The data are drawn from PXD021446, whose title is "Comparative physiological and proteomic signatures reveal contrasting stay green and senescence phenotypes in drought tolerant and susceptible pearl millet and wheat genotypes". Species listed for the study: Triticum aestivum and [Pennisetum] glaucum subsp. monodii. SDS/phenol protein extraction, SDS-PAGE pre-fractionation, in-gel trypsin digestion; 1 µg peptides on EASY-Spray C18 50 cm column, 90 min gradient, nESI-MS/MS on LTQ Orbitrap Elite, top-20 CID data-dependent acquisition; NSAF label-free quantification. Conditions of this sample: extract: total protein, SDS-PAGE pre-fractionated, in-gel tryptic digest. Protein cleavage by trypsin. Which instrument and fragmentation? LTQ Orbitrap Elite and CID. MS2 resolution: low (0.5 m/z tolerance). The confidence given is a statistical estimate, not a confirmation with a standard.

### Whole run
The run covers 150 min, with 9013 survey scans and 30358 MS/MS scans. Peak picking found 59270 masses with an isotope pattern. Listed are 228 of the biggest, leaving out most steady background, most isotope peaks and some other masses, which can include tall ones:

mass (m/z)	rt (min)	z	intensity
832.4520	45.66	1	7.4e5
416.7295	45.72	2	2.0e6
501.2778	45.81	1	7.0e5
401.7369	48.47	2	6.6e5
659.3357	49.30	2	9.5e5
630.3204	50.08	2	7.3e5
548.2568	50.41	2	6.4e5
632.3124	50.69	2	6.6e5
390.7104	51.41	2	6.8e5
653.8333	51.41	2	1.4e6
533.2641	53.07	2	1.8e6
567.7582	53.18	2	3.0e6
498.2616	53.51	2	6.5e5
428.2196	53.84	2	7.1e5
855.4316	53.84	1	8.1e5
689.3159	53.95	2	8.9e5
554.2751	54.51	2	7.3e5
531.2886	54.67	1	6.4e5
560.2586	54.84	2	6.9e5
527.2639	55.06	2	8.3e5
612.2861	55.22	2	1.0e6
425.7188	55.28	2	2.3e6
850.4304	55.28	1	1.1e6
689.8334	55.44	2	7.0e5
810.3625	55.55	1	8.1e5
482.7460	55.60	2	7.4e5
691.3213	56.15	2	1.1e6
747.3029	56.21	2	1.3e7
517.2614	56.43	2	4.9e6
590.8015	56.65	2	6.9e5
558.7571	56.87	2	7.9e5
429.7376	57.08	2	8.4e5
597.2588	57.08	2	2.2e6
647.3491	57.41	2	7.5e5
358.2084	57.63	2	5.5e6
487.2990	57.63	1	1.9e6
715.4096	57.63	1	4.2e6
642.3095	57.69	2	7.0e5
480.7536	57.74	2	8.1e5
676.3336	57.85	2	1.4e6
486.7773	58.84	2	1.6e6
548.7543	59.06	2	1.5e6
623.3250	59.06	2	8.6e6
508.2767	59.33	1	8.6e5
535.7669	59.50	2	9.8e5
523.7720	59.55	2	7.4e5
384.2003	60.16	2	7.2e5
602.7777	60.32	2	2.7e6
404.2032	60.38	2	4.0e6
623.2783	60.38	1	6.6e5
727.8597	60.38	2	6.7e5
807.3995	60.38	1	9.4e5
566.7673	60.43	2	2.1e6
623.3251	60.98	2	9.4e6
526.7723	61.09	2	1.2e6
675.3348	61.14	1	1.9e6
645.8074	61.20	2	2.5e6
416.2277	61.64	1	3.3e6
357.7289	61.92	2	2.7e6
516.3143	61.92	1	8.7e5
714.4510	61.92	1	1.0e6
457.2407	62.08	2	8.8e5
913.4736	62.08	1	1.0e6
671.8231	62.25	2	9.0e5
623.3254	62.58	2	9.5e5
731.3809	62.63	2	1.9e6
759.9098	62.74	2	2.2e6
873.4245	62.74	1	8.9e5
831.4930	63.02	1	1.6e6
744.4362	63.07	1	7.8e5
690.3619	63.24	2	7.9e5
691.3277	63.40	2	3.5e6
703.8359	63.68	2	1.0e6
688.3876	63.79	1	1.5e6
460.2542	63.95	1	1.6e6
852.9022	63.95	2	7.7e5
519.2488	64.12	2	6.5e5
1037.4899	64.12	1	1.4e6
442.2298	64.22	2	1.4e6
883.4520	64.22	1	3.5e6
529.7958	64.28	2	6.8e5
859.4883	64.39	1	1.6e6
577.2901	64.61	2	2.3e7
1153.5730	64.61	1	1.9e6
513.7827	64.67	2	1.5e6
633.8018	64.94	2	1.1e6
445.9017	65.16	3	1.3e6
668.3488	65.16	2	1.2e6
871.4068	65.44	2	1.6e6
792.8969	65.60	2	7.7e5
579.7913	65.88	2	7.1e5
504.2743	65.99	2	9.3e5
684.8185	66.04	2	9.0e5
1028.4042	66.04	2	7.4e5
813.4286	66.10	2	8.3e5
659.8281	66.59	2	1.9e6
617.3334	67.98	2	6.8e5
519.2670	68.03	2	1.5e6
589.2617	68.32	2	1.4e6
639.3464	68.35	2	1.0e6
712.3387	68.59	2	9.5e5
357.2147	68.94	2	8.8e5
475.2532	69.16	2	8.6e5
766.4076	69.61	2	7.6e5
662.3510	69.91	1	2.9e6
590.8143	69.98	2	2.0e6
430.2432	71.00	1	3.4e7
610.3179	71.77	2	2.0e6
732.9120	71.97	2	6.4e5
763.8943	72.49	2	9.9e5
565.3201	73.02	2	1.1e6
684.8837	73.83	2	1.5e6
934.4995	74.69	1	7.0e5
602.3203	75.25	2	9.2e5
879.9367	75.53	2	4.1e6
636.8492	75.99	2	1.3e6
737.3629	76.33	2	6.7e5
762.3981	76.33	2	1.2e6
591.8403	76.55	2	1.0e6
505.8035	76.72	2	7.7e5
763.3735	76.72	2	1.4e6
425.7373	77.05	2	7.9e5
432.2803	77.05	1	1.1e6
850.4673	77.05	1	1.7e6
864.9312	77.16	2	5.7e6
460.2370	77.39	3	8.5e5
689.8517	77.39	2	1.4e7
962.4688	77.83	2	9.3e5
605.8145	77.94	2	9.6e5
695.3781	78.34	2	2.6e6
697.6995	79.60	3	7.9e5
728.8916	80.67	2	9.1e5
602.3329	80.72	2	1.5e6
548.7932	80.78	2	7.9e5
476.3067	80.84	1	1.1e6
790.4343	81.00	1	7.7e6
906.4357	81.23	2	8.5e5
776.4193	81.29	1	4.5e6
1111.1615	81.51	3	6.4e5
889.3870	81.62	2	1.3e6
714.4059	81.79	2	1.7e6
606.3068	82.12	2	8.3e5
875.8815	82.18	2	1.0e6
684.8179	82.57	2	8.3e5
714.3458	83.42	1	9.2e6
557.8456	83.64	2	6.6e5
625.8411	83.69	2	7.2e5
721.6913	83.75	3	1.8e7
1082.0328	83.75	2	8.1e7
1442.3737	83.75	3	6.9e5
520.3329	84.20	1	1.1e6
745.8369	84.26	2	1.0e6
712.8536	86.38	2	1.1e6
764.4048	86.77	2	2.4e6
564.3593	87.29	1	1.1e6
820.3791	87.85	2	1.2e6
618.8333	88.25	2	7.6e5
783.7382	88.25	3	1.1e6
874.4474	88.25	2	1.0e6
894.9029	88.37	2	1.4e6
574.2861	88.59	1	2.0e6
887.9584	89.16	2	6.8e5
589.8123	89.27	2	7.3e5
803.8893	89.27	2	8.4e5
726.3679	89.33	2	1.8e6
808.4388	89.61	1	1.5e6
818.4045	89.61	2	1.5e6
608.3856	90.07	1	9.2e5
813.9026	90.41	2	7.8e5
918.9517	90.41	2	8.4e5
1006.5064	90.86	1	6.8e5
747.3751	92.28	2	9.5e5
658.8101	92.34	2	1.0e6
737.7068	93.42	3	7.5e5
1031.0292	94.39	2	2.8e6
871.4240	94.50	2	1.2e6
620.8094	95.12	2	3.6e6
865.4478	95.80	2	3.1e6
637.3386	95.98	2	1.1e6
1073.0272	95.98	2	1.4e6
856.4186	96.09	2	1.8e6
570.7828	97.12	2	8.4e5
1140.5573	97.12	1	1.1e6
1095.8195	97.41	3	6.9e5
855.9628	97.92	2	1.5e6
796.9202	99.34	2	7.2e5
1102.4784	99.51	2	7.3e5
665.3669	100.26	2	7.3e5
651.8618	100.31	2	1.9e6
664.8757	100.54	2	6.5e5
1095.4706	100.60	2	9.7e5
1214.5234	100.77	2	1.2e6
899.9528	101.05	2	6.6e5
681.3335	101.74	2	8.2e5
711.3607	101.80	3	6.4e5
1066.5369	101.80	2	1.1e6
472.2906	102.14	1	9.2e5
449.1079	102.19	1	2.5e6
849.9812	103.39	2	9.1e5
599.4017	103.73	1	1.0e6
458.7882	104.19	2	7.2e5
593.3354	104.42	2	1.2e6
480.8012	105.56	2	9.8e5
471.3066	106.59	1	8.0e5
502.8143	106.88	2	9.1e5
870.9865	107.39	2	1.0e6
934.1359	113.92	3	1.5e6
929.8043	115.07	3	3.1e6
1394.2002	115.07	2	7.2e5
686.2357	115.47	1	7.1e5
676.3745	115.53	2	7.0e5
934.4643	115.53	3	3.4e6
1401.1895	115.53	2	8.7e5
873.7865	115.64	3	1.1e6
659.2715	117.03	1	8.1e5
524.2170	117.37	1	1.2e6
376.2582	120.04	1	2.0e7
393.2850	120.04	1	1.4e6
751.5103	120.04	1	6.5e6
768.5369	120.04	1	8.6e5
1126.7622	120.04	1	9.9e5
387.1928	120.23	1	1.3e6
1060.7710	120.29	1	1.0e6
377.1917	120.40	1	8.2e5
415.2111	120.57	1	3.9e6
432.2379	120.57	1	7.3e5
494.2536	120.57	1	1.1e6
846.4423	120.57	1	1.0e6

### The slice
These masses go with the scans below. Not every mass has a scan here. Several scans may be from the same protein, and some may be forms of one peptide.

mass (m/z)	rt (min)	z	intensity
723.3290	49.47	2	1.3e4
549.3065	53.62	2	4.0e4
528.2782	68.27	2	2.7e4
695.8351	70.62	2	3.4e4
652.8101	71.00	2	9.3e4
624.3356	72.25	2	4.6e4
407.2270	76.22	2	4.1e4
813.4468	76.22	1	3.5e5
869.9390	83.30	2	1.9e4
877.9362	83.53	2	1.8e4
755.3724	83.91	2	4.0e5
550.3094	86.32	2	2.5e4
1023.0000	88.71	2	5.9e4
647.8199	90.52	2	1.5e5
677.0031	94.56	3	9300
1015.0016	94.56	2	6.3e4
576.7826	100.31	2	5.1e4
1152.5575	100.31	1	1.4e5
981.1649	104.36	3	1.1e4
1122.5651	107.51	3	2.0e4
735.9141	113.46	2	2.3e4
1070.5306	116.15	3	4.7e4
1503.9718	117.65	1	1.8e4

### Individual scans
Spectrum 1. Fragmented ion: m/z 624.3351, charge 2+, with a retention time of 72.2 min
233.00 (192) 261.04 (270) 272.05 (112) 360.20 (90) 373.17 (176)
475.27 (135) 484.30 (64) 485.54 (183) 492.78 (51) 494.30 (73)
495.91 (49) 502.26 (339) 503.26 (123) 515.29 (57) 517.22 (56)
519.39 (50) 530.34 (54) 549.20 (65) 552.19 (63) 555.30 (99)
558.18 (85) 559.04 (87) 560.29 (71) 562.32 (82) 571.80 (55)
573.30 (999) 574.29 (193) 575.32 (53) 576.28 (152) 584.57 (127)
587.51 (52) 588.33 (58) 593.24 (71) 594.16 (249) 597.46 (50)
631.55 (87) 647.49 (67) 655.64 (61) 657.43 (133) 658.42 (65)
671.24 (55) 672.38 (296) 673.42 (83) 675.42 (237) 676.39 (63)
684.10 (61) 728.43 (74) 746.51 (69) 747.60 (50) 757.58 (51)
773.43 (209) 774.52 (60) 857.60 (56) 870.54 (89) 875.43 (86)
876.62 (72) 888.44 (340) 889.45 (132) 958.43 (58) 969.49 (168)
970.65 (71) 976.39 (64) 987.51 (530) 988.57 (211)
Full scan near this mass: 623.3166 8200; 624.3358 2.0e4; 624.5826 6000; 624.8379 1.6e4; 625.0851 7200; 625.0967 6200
Annotation: 272.05 y2 +PR, 373.17 y3 +T, 502.26 y4 +E, 573.30 y5 +A, 672.38 y6 +V, 773.43 y7 +T, 888.44 y8 +D, 987.51 y9 +V, 494.30 y9++, 261.04 b2 +IF, 360.20 b3 +V, 475.27 b4 +D, 576.28 b5 +T, 675.42 b6 +V, 746.51 b7 +A, 875.43 b8 +E, 976.39 b9 +T, 484.30 y4-H2O, 555.30 y5-H2O, 969.49 y9-H2O, 657.43 b6-H2O, 728.43 b7-H2O, 958.43 b9-H2O, 503.26 y4 isotope, 574.29 y5 isotope, 658.42 b6-H2O isotope, 673.42 y6 isotope, 676.39 b6 isotope, 774.52 y7 isotope, 889.45 y8 isotope, 970.65 y9-H2O isotope, 988.57 y9 isotope
Peptide: IFVDTVAETPR (secure, 99%)
From: Subtilisin-chymotrypsin inhibitor-2A (CFC21_040008, A0A9R1JSH2, Triticum aestivum)

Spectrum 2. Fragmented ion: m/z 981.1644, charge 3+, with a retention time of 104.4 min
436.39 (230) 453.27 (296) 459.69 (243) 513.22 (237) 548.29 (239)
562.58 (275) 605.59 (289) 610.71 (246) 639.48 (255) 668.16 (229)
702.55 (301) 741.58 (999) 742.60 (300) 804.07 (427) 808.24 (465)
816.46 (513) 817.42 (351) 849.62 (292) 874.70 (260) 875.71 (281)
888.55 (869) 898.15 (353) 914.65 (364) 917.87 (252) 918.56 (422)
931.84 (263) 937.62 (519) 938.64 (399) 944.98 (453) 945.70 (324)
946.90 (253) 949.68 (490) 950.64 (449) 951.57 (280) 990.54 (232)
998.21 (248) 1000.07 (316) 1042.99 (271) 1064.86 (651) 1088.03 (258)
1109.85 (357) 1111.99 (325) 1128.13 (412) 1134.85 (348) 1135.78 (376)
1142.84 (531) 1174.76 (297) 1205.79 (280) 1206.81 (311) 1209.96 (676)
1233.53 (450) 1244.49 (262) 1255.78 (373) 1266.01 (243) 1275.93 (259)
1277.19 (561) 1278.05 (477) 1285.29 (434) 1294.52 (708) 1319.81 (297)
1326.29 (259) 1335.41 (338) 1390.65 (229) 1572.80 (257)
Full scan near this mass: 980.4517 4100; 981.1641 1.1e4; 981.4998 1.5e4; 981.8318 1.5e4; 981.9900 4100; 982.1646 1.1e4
Annotation: 741.58 y9, 888.55 y10 +F, 1266.01 y24++, 1294.52 y25++ +G, 816.46 b8, 1319.81 b13, 513.22 y6-NH3, 1206.81 b23++ or b12, 742.60 y9 isotope
Peptide: AALVGLYQDGSMLTFEGEK[Carbamyl]FGGPAAIAGK (outside chance, 35%)
From: NTF2 domain-containing protein (LOC123156867, A0A341YDG0, Triticum aestivum), if the peptide is right

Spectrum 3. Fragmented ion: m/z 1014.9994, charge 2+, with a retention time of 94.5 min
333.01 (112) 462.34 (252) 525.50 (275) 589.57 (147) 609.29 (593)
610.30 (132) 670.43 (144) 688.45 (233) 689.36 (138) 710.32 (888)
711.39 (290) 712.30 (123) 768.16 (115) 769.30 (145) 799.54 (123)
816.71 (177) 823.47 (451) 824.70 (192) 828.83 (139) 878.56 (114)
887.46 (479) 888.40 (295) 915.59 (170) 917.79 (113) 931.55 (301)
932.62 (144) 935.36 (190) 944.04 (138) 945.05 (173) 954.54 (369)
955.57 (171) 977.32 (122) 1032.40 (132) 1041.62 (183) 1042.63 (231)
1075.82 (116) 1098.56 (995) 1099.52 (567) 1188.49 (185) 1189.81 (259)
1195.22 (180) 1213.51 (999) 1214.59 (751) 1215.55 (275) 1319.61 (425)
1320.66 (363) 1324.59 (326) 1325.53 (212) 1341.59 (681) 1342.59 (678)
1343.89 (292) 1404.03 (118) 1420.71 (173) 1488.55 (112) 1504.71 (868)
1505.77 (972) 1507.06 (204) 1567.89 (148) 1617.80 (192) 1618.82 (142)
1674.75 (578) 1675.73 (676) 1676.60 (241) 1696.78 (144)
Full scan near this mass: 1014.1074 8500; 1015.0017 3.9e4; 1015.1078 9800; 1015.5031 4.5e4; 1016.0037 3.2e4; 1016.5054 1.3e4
Annotation: 462.34 y4, 609.29 y5 +F, 710.32 y6 +T, 823.47 y7 +L, 954.54 y8 +M, 1041.62 y9 +S, 1098.56 y10 +G, 1213.51 y11 +D, 1341.59 y12 +Q, 1504.71 y13 +Y, 1617.80 y14 +L, 1674.75 y15 +G, 887.46 y16++ +V, 944.04 y17++ +L, 525.50 b6, 688.45 b7 +Y, 931.55 b9 +QD, 1319.61 b13, 1420.71 b14 +T, 1567.89 b15 +F, 1696.78 b16 +E, 1324.59 y12-NH3, 878.56 y16-H2O++, 670.43 b7-H2O, 799.54 b8-NH3, 610.30 y5 isotope, 689.36 b7 isotope, 711.39 y6 isotope, 932.62 b9 isotope, 955.57 y8 isotope, 1099.52 y10 isotope, 1214.59 y11 isotope, 1320.66 b13 isotope, 1325.53 y12-NH3 isotope, 1342.59 y12 isotope, 1505.77 y13 isotope, 1618.82 y14 isotope, 1675.73 y15 isotope
Peptide: AALVGLYQDGSMLTFEGEK (secure, 99%)
From: NTF2 domain-containing protein (LOC123156867, A0A341YDG0, Triticum aestivum)

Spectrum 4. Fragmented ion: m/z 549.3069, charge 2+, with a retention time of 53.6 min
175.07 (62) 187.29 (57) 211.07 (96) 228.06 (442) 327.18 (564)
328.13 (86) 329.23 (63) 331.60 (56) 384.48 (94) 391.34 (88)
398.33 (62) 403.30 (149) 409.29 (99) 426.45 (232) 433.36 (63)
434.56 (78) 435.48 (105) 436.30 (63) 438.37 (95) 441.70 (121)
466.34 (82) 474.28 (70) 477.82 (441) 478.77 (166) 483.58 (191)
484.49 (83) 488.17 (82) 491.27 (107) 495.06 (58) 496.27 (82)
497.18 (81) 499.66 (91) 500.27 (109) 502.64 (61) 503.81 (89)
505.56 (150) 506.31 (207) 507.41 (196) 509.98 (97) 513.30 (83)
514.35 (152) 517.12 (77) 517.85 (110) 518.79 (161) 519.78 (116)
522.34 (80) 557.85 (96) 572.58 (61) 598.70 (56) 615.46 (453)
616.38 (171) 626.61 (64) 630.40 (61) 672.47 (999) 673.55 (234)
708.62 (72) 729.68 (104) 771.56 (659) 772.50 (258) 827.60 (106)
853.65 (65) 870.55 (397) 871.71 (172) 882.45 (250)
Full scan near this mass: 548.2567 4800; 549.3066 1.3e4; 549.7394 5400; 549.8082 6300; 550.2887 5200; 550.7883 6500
Annotation: 175.07 y1 +R, 403.30 y3 +GK[Carbamyl], 615.46 y5 +PD, 672.47 y6 +G, 771.56 y7 +V, 870.55 y8 +V, 228.06 b2 +VQ, 327.18 b3 +V, 426.45 b4 +V, 483.58 b5 +G, 853.65 y8-NH3, 211.07 b2-NH3, 409.29 b4-NH3, 466.34 b5-NH3, 398.33 a4, 500.27 y4-H2O or y9++, 484.49 b5 isotope, 616.38 y5 isotope, 673.55 y6 isotope, 772.50 y7 isotope, 871.71 y8 isotope
Peptide: VQVVGPDGK[Carbamyl]R (probable, 90%)
From: Cupin type-1 domain-containing protein (CFC21_010130, A0A9R1DJS7, Triticum aestivum)

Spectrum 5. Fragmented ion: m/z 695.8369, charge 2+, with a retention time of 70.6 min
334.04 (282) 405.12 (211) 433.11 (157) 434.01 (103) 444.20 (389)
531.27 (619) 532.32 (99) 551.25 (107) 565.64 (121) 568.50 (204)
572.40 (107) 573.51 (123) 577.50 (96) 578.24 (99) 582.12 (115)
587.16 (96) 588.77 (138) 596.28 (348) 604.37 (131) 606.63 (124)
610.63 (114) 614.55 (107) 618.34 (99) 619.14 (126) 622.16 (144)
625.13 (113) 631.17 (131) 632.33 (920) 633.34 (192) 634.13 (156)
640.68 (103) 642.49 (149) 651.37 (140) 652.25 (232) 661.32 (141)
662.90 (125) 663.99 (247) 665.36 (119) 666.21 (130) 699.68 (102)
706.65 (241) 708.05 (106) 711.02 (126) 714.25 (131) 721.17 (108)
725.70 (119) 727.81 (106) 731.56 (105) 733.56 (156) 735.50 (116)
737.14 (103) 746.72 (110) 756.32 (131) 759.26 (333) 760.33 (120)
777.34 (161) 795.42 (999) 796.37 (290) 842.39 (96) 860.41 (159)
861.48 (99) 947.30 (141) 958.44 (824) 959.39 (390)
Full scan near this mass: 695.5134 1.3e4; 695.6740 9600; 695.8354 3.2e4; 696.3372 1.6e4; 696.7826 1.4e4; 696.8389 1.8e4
Annotation: 444.20 y4, 531.27 y5 +S, 632.33 y6 +T, 795.42 y7 +Y, 958.44 y8 +Y, 334.04 b3 +FAD, 433.11 b4 +V, 596.28 b5 +Y, 759.26 b6 +Y, 860.41 b7 +T, 947.30 b8 +S, 777.34 y7-H2O, 578.24 b5-H2O, 842.39 b7-H2O, 532.32 y5 isotope, 633.34 y6 isotope, 760.33 b6 isotope, 796.37 y7 isotope, 861.48 b7 isotope, 959.39 y8 isotope
Peptide: FADVYYTSPTAR (secure, 99%)
From: MBD domain-containing protein (CFC21_072291, A0A9R1HJK4, Triticum aestivum)

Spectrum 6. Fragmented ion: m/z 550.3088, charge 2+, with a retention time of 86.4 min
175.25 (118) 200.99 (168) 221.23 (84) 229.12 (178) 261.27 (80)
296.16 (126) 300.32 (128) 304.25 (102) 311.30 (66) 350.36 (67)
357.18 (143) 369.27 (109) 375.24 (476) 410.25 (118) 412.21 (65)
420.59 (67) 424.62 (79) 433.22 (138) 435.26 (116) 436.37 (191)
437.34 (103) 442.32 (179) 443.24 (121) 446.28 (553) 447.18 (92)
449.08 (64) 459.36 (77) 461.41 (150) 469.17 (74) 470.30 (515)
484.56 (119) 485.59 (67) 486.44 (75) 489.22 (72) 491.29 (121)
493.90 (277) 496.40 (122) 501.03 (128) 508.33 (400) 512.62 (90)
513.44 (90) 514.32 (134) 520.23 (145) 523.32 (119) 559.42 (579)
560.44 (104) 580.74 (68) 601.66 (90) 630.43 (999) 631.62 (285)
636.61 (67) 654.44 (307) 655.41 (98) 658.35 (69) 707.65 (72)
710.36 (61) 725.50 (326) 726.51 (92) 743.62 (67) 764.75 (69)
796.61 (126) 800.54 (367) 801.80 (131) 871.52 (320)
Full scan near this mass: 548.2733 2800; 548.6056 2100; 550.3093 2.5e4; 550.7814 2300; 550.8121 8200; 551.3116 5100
Annotation: 175.25 y1 +R, 304.25 y2 +E, 375.24 y3 +A, 446.28 y4 +A, 559.42 y5 +L, 630.43 y6 +A, 743.62 y7 +L, 800.54 y8 +G, 871.52 y9 +A, 436.37 y9++, 229.12 b2 +DL, 300.32 b3 +A, 357.18 b4 +G, 470.30 b5 +L, 654.44 b7 +AL, 725.50 b8 +A, 796.61 b9 +A, 523.32 b6-H2O, 442.32 a5, 447.18 y4 isotope, 560.44 y5 isotope, 631.62 y6 isotope, 655.41 b7 isotope
Peptide: DLAGLALAAER (secure, 99%)
From: Protein kinase domain-containing protein (CFC21_065164, A0A9R1KL24, Triticum aestivum)

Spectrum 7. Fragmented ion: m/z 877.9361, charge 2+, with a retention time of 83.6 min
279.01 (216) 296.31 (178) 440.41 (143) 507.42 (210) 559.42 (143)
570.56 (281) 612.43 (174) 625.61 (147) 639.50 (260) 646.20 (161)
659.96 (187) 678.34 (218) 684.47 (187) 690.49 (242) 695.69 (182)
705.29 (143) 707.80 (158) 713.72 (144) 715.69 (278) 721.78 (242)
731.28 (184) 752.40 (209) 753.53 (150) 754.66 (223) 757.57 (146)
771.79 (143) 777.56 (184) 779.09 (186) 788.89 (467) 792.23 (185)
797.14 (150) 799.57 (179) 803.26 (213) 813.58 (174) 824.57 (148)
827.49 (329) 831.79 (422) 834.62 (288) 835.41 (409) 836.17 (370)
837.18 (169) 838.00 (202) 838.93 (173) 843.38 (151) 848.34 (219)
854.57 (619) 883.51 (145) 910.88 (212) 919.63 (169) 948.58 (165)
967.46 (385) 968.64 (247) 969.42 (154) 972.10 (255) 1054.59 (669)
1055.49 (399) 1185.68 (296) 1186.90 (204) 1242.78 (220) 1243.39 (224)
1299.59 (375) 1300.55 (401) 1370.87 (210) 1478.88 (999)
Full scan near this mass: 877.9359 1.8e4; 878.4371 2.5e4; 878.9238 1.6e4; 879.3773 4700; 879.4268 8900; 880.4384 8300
Annotation: 507.42 y5, 757.57 y7 +SY, 854.57 y8 +P, 967.46 y9 +L, 1054.59 y10 +S, 1185.68 y11 +M, 1242.78 y12 +G, 1299.59 y13 +G, 1370.87 y14 +A, 721.78 y15++ +A, 570.56 b7, 296.31 b3-H2O, 883.51 b10-H2O, 968.64 y9 isotope, 1055.49 y10 isotope
Peptide: LSLAAGGMSLPSYSDSAK (secure, 99%)
From: a variant or close relative of Cupin type-1 domain-containing protein (CFC21_010130, A0A9R1DJS7, Triticum aestivum)

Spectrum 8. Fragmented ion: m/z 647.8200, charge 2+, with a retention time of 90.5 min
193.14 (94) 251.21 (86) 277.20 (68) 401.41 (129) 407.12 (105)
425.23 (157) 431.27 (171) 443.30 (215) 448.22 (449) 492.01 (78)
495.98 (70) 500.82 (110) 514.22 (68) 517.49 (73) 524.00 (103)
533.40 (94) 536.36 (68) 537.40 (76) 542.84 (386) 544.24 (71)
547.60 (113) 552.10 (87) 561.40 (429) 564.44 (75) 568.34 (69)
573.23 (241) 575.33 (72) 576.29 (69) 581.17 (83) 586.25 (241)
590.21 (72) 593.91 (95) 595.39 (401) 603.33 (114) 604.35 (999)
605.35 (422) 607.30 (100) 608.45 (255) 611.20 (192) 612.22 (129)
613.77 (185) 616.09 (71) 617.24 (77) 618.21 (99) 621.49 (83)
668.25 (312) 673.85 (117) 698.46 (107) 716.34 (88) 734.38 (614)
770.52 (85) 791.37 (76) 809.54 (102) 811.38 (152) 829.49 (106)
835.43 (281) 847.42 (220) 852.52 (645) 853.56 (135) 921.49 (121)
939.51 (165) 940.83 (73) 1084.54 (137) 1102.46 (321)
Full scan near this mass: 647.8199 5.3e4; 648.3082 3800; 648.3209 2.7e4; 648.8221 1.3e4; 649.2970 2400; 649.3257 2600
Annotation: 193.14 y2 +SS, 443.30 y4 +SY, 590.21 y5 +F, 734.38 y7 +SG, 847.42 y8 +I, 277.20 b2 +IY, 448.22 b3 +K[Carbamyl], 561.40 b4 +I, 852.52 b7 +SGF, 939.51 b8 +S, 1102.46 b9 +Y, 595.39 b10++ +S, 425.23 y4-H2O, 716.34 y7-H2O, 431.27 b3-NH3, 544.24 b4-NH3, 835.43 b7-NH3, 921.49 b8-H2O, 1084.54 b9-H2O, 533.40 a4, 853.56 b7 isotope
Peptide: IYK[Carbamyl]ISGFSYSS (favoured, 80%) / [Carbamyl]-IYKISGFSYSS (outside chance, 5%)
From: Guanine nucleotide-binding protein subunit beta-like protein A (CFC21_040720, A0A9R1FI40, Triticum aestivum)

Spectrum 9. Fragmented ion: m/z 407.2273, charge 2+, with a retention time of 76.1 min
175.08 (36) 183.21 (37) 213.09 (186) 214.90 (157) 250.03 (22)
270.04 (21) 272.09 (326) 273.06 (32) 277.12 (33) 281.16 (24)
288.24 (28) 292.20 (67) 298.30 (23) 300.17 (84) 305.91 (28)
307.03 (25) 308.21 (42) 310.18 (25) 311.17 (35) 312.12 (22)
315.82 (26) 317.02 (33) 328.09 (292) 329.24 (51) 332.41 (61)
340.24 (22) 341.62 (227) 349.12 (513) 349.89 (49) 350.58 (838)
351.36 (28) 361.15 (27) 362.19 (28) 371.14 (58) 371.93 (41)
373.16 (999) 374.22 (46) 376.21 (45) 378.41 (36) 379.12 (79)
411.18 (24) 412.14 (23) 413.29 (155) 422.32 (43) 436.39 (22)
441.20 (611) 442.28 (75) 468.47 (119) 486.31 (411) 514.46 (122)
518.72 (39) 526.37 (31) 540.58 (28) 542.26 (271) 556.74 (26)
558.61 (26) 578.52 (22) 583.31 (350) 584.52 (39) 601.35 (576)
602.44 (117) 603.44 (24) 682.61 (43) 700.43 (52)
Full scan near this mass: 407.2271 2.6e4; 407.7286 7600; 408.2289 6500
Annotation: 175.08 y1 +R, 272.09 y2 +P, 373.16 y3 +T, 486.31 y4 +L, 601.35 y5 +D, 700.43 y6 +V, 350.58 y6++, 213.09 b2 +[Acetyl]-AV, 328.09 b3 +D, 441.20 b4 +L, 542.26 b5 +T, 341.62 y6-H2O++, 310.18 b3-H2O, 300.17 a3, 374.22 y3 isotope, 442.28 b4 isotope, 602.44 y5 isotope
Peptide: [Acetyl]-AVDLTPR (secure, 99%)
From: Cupin type-1 domain-containing protein (CFC21_010130, A0A9R1DJS7, Triticum aestivum)

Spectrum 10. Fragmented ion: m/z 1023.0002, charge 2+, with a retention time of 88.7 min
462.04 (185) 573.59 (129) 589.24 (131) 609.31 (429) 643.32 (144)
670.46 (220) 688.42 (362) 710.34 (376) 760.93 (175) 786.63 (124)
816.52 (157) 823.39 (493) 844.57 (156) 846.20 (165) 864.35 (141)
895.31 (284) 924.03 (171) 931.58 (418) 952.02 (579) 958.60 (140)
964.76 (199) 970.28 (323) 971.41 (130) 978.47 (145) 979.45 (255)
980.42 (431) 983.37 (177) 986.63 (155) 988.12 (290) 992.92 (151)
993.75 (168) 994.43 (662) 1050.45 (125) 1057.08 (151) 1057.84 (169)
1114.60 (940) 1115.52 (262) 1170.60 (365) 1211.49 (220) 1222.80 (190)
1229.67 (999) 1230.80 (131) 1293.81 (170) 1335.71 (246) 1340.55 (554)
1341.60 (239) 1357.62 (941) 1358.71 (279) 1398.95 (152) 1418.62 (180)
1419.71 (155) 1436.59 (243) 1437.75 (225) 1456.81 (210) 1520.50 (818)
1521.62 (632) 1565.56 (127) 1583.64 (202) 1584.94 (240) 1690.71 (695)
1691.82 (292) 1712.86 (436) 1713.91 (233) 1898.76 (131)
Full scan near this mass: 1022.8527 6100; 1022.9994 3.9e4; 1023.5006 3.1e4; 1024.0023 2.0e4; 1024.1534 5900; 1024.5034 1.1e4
Relative to scan 3, this peptide measures about 16.00 Da heavier. The peaks in common include that scan's b7, b9, y4, y5, y6 and y7. Moved by the same mass: that scan's b13 to 1335.71, b14 to 1436.59, b15 to 1583.64, b16 to 1712.86, y8 to 970.28.
Annotation: 462.04 y4, 609.31 y5 +F, 710.34 y6 +T, 823.39 y7 +L, 970.28 y8 +M[Oxidation], 1114.60 y10 +GS, 1229.67 y11 +D, 1357.62 y12 +Q, 1520.50 y13 +Y, 760.93 y13++, 1690.71 y15 +GL, 846.20 y15++, 952.02 y17++ +LV, 688.42 b7, 816.52 b8 +Q, 931.58 b9 +D, 1222.80 b12 +GSM[Oxidation], 1335.71 b13 +L, 1436.59 b14 +T, 1583.64 b15 +F, 1712.86 b16 +E, 1898.76 b18 +GE, 1211.49 y11-H2O, 670.46 b7-H2O, 1418.62 b14-H2O, 971.41 y8 isotope, 1115.52 y10 isotope, 1230.80 y11 isotope, 1358.71 y12 isotope, 1437.75 b14 isotope, 1521.62 y13 isotope, 1691.82 y15 isotope, 1713.91 b16 isotope
Peptide: AALVGLYQDGSM[Oxidation]LTFEGEK (secure, 99%)
From: NTF2 domain-containing protein (LOC123156867, A0A341YDG0, Triticum aestivum)

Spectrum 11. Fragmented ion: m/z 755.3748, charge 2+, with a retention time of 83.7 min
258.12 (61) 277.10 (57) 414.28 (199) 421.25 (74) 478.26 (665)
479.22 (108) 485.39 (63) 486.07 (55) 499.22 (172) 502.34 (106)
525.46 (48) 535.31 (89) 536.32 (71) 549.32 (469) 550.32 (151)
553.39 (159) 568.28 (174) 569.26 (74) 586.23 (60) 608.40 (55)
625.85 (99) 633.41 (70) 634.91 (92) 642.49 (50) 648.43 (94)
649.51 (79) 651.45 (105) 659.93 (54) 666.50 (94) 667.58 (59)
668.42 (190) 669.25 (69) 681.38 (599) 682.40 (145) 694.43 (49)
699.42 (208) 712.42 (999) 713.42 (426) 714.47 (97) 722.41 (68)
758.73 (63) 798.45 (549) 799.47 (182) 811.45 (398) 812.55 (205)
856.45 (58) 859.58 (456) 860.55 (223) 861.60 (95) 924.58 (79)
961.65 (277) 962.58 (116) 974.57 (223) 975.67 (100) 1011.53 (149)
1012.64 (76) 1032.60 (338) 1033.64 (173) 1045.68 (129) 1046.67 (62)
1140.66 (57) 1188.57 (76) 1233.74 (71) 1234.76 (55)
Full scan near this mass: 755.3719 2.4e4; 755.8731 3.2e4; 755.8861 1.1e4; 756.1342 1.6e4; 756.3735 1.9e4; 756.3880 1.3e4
Annotation: 421.25 y3 +VM[Oxidation]R, 478.26 y4 +G, 549.32 y5 +A, 712.42 y6 +Y, 811.45 y7 +V, 924.58 y8 +L, 1011.53 y9 +S, 1140.66 y10 +E, 634.91 y11++ +Q, 499.22 b5, 586.23 b6 +S, 699.42 b7 +L, 798.45 b8 +V, 961.65 b9 +Y, 1032.60 b10 +A, 1188.57 b12 +GV, 694.43 y6-H2O, 625.85 y11-H2O++, 568.28 b6-H2O, 681.38 b7-H2O, 479.22 y4 isotope, 550.32 y5 isotope, 682.40 b7-H2O isotope, 713.42 y6 isotope, 799.47 b8 isotope, 812.55 y7 isotope, 962.58 b9 isotope, 1012.64 y9 isotope, 1033.64 b10 isotope
Peptide: [Acetyl]-AGAQESLVYAGVM[Oxidation]R (secure, 99%)
From: Guanine nucleotide-binding protein subunit beta-like protein A (CFC21_040720, A0A9R1FI40, Triticum aestivum)

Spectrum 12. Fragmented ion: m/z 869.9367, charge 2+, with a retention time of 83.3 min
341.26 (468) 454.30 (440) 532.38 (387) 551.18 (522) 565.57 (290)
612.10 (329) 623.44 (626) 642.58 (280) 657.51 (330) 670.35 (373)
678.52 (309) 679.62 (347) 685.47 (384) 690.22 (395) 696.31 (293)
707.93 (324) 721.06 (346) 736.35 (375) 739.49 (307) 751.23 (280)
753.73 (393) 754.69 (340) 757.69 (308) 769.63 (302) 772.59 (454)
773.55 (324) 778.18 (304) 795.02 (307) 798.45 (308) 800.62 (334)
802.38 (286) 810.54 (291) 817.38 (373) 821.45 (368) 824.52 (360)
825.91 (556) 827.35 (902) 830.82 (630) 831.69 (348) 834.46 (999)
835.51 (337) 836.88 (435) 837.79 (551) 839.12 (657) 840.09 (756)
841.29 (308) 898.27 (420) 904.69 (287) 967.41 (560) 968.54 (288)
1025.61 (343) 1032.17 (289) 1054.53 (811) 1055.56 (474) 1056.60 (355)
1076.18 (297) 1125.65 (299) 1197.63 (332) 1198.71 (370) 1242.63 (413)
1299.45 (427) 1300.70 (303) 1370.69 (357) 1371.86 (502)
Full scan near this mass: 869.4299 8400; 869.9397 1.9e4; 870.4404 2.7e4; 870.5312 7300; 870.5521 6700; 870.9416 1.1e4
Annotation: 670.35 y6, 967.41 y9 +LPS, 1054.53 y10 +S, 1242.63 y12 +GM, 1299.45 y13 +G, 1370.69 y14 +A, 778.18 y16++ +LA, 685.47 b8, 772.59 b9 +S, 968.54 y9 isotope, 1055.56 y10 isotope
Peptide: LALAAGGMSLPSYSDSAK (probable, 90%)
From: Cupin type-1 domain-containing protein (CFC21_010130, A0A9R1DJS7, Triticum aestivum)

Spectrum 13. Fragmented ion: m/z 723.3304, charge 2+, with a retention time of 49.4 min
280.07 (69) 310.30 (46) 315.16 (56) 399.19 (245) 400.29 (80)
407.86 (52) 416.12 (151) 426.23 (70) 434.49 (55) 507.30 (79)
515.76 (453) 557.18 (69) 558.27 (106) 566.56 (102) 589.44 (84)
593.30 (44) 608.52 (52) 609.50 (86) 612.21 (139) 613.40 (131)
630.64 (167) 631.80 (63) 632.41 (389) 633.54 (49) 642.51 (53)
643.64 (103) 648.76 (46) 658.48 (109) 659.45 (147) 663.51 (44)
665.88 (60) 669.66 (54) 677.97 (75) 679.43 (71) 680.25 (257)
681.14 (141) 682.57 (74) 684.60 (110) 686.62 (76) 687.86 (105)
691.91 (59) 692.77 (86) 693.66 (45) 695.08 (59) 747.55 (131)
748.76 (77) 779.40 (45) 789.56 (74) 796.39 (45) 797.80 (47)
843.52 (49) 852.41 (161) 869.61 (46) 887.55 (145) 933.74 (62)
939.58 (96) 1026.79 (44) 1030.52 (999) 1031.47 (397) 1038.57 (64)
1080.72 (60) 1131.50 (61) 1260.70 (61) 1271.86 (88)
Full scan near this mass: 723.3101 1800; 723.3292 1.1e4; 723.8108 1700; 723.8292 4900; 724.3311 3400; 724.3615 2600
Annotation: 434.49 y4, 632.41 y6 +PT, 747.55 y7 +D, 1030.52 y10 +PGE, 515.76 y10++, 1131.50 y11 +T, 566.56 y11++, 1260.70 y12 +E, 695.08 y13++ +Q, 416.12 b4, 399.19 b4-NH3, 796.39 b8-H2O, 400.29 b4-NH3 isotope, 633.54 y6 isotope, 1031.47 y10 isotope
Peptide: GQETPGEDPTTASR (secure, 99%)
From: Fibronectin type III-like domain-containing protein (LOC123096096, A0A3B6JDM5, Triticum aestivum)

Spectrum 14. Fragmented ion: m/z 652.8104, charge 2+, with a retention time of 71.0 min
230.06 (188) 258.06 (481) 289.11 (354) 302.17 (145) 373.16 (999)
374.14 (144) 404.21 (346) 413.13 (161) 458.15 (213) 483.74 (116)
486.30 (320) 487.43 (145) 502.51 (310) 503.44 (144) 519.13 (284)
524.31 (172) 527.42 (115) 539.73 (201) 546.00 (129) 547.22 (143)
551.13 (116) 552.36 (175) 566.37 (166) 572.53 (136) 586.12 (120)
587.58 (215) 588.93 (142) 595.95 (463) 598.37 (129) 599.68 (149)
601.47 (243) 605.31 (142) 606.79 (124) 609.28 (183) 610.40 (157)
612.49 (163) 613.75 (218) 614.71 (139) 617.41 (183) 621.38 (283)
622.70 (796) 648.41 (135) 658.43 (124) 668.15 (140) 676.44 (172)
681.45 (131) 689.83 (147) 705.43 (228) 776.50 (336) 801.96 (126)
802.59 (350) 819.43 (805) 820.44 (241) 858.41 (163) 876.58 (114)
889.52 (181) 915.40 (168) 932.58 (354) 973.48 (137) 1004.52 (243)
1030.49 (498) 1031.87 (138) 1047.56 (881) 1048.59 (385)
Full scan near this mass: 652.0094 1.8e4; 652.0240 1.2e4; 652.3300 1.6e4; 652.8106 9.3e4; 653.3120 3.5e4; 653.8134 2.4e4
Annotation: 289.11 y3 +AAK, 404.21 y4 +D, 519.13 y5 +D, 648.41 y6 +E, 819.43 y7 +K[Carbamyl], 932.58 y8 +L, 1047.56 y9 +D, 524.31 y9++, 617.41 y10++ +W, 258.06 b2 +AW, 373.16 b3 +D, 486.30 b4 +L, 230.06 a2, 374.14 b3 isotope, 820.44 y7 isotope, 1048.59 y9 isotope
Peptide: AWDLK[Carbamyl]EDDAAK (favoured, 80%)
From: Cupin type-1 domain-containing protein (CFC21_010130, A0A9R1DJS7, Triticum aestivum), if the peptide is right

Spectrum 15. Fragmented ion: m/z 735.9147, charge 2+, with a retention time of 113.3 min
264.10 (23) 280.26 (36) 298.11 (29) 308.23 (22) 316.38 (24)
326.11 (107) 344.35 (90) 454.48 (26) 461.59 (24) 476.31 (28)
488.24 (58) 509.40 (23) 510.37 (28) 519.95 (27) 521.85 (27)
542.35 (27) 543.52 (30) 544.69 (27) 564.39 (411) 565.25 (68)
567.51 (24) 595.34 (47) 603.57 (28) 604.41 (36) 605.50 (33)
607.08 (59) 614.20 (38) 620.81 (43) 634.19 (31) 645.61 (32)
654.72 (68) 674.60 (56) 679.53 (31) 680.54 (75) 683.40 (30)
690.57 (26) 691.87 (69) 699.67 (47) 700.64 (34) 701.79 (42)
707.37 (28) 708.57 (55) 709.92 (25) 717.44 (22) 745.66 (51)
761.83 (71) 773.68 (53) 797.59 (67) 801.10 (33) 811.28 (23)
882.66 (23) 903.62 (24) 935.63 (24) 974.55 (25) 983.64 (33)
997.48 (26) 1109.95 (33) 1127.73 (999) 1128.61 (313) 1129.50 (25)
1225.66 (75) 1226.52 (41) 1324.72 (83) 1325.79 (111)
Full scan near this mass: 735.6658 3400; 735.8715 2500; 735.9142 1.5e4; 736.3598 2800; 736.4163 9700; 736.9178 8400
Annotation: 488.24 y4, 674.60 y5 +W, 773.68 y6 +V, 1127.73 y10, 564.39 y10++, 344.35 b3 +[Acetyl]-TTV, 797.59 b8, 983.64 b9 +W, 1225.66 b11 +EL, 1324.72 b12 +V, 326.11 b3-H2O, 680.54 b7-H2O, 316.38 a3, 1128.61 y10 isotope, 1226.52 b11 isotope
Peptide: [Acetyl]-TTVPGSLVWELVK (secure, 99%)
From: Ribosomal eL28/Mak16 domain-containing protein (LOC123065360, A0A3B5Y651, Triticum aestivum)

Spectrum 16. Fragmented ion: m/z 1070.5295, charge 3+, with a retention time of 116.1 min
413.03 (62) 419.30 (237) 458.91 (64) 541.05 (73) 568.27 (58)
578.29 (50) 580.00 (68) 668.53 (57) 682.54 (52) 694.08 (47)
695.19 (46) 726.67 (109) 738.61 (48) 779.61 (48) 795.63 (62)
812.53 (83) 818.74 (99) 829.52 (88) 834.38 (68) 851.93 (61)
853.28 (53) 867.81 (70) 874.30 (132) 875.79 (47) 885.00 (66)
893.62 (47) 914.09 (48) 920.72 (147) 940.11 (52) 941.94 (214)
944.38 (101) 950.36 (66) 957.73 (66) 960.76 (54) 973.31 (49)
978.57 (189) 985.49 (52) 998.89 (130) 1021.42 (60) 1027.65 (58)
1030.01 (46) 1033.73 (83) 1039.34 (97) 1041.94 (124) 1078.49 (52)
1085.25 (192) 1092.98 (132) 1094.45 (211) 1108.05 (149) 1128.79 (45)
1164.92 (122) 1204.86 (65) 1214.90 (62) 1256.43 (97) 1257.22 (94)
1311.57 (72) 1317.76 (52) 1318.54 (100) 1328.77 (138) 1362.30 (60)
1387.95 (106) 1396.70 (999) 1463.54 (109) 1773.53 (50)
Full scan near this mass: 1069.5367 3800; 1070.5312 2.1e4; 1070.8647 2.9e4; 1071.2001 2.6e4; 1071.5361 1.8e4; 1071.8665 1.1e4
Annotation: 419.30 y3 +PFR, 738.61 y6 +YGV, 941.94 y17++, 998.89 y18++ +N, 1256.43 y22++, 1362.30 y24++ +LV, 1214.90 b10, 1328.77 b11 +N, 1041.94 b18++, 1085.25 b19++ +S, 1318.54 b23++, 682.54 b6-NH3
Peptide: DK[Carbamyl]SLLVWDLTNPIQATQDSSSEYGVPFR (outside chance, 20%) / [Carbamyl]-DKSLLVWDLTNPIQATQDSSSEYGVPFR (outside chance, 15%)
From: Guanine nucleotide-binding protein subunit beta-like protein A (CFC21_040720, A0A9R1FI40, Triticum aestivum), if the peptide is right

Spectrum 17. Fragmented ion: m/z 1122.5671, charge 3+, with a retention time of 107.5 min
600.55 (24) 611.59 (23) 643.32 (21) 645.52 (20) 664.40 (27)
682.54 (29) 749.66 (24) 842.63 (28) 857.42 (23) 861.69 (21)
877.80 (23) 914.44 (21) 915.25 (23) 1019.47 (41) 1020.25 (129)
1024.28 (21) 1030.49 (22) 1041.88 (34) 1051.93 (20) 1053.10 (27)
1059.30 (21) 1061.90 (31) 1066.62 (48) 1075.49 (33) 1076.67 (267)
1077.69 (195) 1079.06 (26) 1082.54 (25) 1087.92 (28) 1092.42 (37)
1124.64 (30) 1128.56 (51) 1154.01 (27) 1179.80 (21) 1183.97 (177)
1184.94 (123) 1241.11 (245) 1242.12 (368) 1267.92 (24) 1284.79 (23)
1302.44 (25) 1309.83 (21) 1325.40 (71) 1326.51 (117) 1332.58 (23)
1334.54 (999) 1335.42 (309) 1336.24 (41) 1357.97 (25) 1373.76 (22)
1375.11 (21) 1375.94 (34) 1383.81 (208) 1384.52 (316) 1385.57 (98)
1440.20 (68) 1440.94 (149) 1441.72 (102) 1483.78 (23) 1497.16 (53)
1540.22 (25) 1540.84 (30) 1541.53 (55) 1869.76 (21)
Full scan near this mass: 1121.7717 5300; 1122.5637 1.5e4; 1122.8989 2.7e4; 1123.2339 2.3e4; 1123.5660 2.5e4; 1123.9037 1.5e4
Annotation: 1284.79 y11, 914.44 y16++, 1019.47 y18++ +PI, 1076.67 y19++ +N, 1183.97 y21++ +LT, 1241.11 y22++ +D, 1334.54 y23++ +W, 1383.81 y24++ +V, 1440.20 y25++ +L, 1540.22 y27++ +SL, 1128.56 b20++
Peptide: DK[Carbamyl]SLLVWDLTNPIQATQDSSSEYGVPFRR (outside chance, 30%) / [Carbamyl]-DKSLLVWDLTNPIQATQDSSSEYGVPFRR (outside chance, 5%)
From: Guanine nucleotide-binding protein subunit beta-like protein A (CFC21_040720, A0A9R1FI40, Triticum aestivum), if the peptide is right

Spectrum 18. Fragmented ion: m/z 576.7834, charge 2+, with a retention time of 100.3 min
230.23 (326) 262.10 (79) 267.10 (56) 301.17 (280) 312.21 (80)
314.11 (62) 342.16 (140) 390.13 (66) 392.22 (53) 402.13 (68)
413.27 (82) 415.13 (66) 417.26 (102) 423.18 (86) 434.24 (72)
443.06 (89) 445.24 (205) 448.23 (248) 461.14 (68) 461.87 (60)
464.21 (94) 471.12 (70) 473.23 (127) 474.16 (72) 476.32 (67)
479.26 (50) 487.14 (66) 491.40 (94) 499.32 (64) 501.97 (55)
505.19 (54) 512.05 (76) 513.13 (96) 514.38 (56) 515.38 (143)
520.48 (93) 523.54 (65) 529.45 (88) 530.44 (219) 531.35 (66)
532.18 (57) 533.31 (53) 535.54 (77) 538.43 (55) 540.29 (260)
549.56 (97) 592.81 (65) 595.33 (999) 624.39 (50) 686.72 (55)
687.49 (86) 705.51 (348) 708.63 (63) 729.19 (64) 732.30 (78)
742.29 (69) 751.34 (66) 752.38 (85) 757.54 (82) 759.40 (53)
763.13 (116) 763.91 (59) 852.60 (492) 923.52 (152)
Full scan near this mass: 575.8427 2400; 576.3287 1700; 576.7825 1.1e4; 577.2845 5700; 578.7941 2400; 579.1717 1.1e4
Annotation: 230.23 y2 +PN, 301.17 y3 +A, 448.23 y4 +F, 595.33 y5 +F, 445.24 b4, 705.51 b6 +IF, 852.60 b7 +F, 923.52 b8 +A, 540.29 b5-H2O, 417.26 a4
Peptide: LDSEIFFAPN (secure, 99%)
From: Cupin type-1 domain-containing protein (CFC21_010130, A0A9R1DJS7, Triticum aestivum)

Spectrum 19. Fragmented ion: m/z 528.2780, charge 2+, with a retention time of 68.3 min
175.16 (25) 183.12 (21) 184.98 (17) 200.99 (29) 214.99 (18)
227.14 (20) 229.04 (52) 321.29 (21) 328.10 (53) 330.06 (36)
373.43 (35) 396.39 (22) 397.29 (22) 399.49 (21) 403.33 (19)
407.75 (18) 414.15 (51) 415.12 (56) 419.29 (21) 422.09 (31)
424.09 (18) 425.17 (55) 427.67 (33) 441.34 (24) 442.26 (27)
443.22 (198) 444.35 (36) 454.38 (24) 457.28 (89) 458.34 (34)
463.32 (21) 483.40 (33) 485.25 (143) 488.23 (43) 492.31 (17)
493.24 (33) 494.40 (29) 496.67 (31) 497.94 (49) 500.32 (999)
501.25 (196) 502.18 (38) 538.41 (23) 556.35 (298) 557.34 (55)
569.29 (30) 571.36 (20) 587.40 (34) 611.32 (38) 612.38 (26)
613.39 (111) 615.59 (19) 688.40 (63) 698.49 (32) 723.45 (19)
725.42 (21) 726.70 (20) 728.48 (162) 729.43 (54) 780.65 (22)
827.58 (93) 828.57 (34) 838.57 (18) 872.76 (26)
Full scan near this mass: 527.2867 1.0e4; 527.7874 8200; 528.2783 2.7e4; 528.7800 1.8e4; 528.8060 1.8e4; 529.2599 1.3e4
Annotation: 175.16 y1 +R, 403.33 y4 +NGG, 500.32 y5 +P, 613.39 y6 +I, 728.48 y7 +D, 827.58 y8 +V, 229.04 b2 +LD, 328.10 b3 +V, 443.22 b4 +D, 556.35 b5 +I, 425.17 b4-H2O, 538.41 b5-H2O, 444.35 b4 isotope, 501.25 y5 isotope, 557.34 b5 isotope, 729.43 y7 isotope, 828.57 y8 isotope
Peptide: LDVDIPNGGR (secure, 99%)
From: Cupin type-1 domain-containing protein (CFC21_010130, A0A9R1DJS7, Triticum aestivum)

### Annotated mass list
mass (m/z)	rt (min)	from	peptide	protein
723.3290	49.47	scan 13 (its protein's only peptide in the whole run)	GQETPGEDPTTASR	Fibronectin type III-like domain-containing protein (A0A3B6JDM5) (rests on one peptide)
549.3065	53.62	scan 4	VQVVGPDGK[Carbamyl]R	Cupin type-1 domain-containing protein (A0A9R1DJS7)
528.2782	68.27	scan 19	LDVDIPNGGR	Cupin type-1 domain-containing protein (A0A9R1DJS7)
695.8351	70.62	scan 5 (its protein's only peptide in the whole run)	FADVYYTSPTAR	MBD domain-containing protein (A0A9R1HJK4) (rests on one peptide)
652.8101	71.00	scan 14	AWDLK[Carbamyl]EDDAAK (uncertain)	Cupin type-1 domain-containing protein (A0A9R1DJS7), if the peptide is right
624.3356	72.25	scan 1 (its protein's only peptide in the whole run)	IFVDTVAETPR	Subtilisin-chymotrypsin inhibitor-2A (A0A9R1JSH2) (rests on one peptide)
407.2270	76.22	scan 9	[Acetyl]-AVDLTPR	Cupin type-1 domain-containing protein (A0A9R1DJS7)
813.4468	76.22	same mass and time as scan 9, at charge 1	[Acetyl]-AVDLTPR	Cupin type-1 domain-containing protein (A0A9R1DJS7)
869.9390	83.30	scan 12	LALAAGGMSLPSYSDSAK	Cupin type-1 domain-containing protein (A0A9R1DJS7)
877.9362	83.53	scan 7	LSLAAGGMSLPSYSDSAK	a variant or close relative of Cupin type-1 domain-containing protein (A0A9R1DJS7)
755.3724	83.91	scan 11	[Acetyl]-AGAQESLVYAGVM[Oxidation]R	Guanine nucleotide-binding protein subunit beta-like protein A (A0A9R1FI40)
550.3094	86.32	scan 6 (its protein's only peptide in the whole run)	DLAGLALAAER	Protein kinase domain-containing protein (A0A9R1KL24) (rests on one peptide)
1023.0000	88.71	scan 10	AALVGLYQDGSM[Oxidation]LTFEGEK	NTF2 domain-containing protein (A0A341YDG0)
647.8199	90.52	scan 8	IYK[Carbamyl]ISGFSYSS (site uncertain)	Guanine nucleotide-binding protein subunit beta-like protein A (A0A9R1FI40)
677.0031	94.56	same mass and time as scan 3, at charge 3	AALVGLYQDGSMLTFEGEK	NTF2 domain-containing protein (A0A341YDG0)
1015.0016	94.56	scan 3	AALVGLYQDGSMLTFEGEK	NTF2 domain-containing protein (A0A341YDG0)
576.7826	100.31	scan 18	LDSEIFFAPN	Cupin type-1 domain-containing protein (A0A9R1DJS7)
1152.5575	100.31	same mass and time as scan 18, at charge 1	LDSEIFFAPN	Cupin type-1 domain-containing protein (A0A9R1DJS7)
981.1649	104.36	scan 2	AALVGLYQDGSMLTFEGEK[Carbamyl]FGGPAAIAGK (only a guess)	NTF2 domain-containing protein (A0A341YDG0), if the peptide is right
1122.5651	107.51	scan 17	DK[Carbamyl]SLLVWDLTNPIQATQDSSSEYGVPFRR (only a guess)	Guanine nucleotide-binding protein subunit beta-like protein A (A0A9R1FI40), if the peptide is right
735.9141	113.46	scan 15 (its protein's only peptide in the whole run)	[Acetyl]-TTVPGSLVWELVK	Ribosomal eL28/Mak16 domain-containing protein (A0A3B5Y651) (rests on one peptide)
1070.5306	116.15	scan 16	DK[Carbamyl]SLLVWDLTNPIQATQDSSSEYGVPFR (only a guess)	Guanine nucleotide-binding protein subunit beta-like protein A (A0A9R1FI40), if the peptide is right
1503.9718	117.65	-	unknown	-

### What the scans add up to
- Scans 4, 7, 9, 12, 18 and 19: 6 peptides of Cupin type-1 domain-containing protein (CFC21_010130, A0A9R1DJS7, Triticum aestivum) or of its close relatives. Scan 14 may belong here too.
- Scans 8 and 11: 2 peptides of Guanine nucleotide-binding protein subunit beta-like protein A (CFC21_040720, A0A9R1FI40, Triticum aestivum). These scans cover residues 2-15 and 322-332 of its 332 residues. Scans 16 and 17 may belong here too.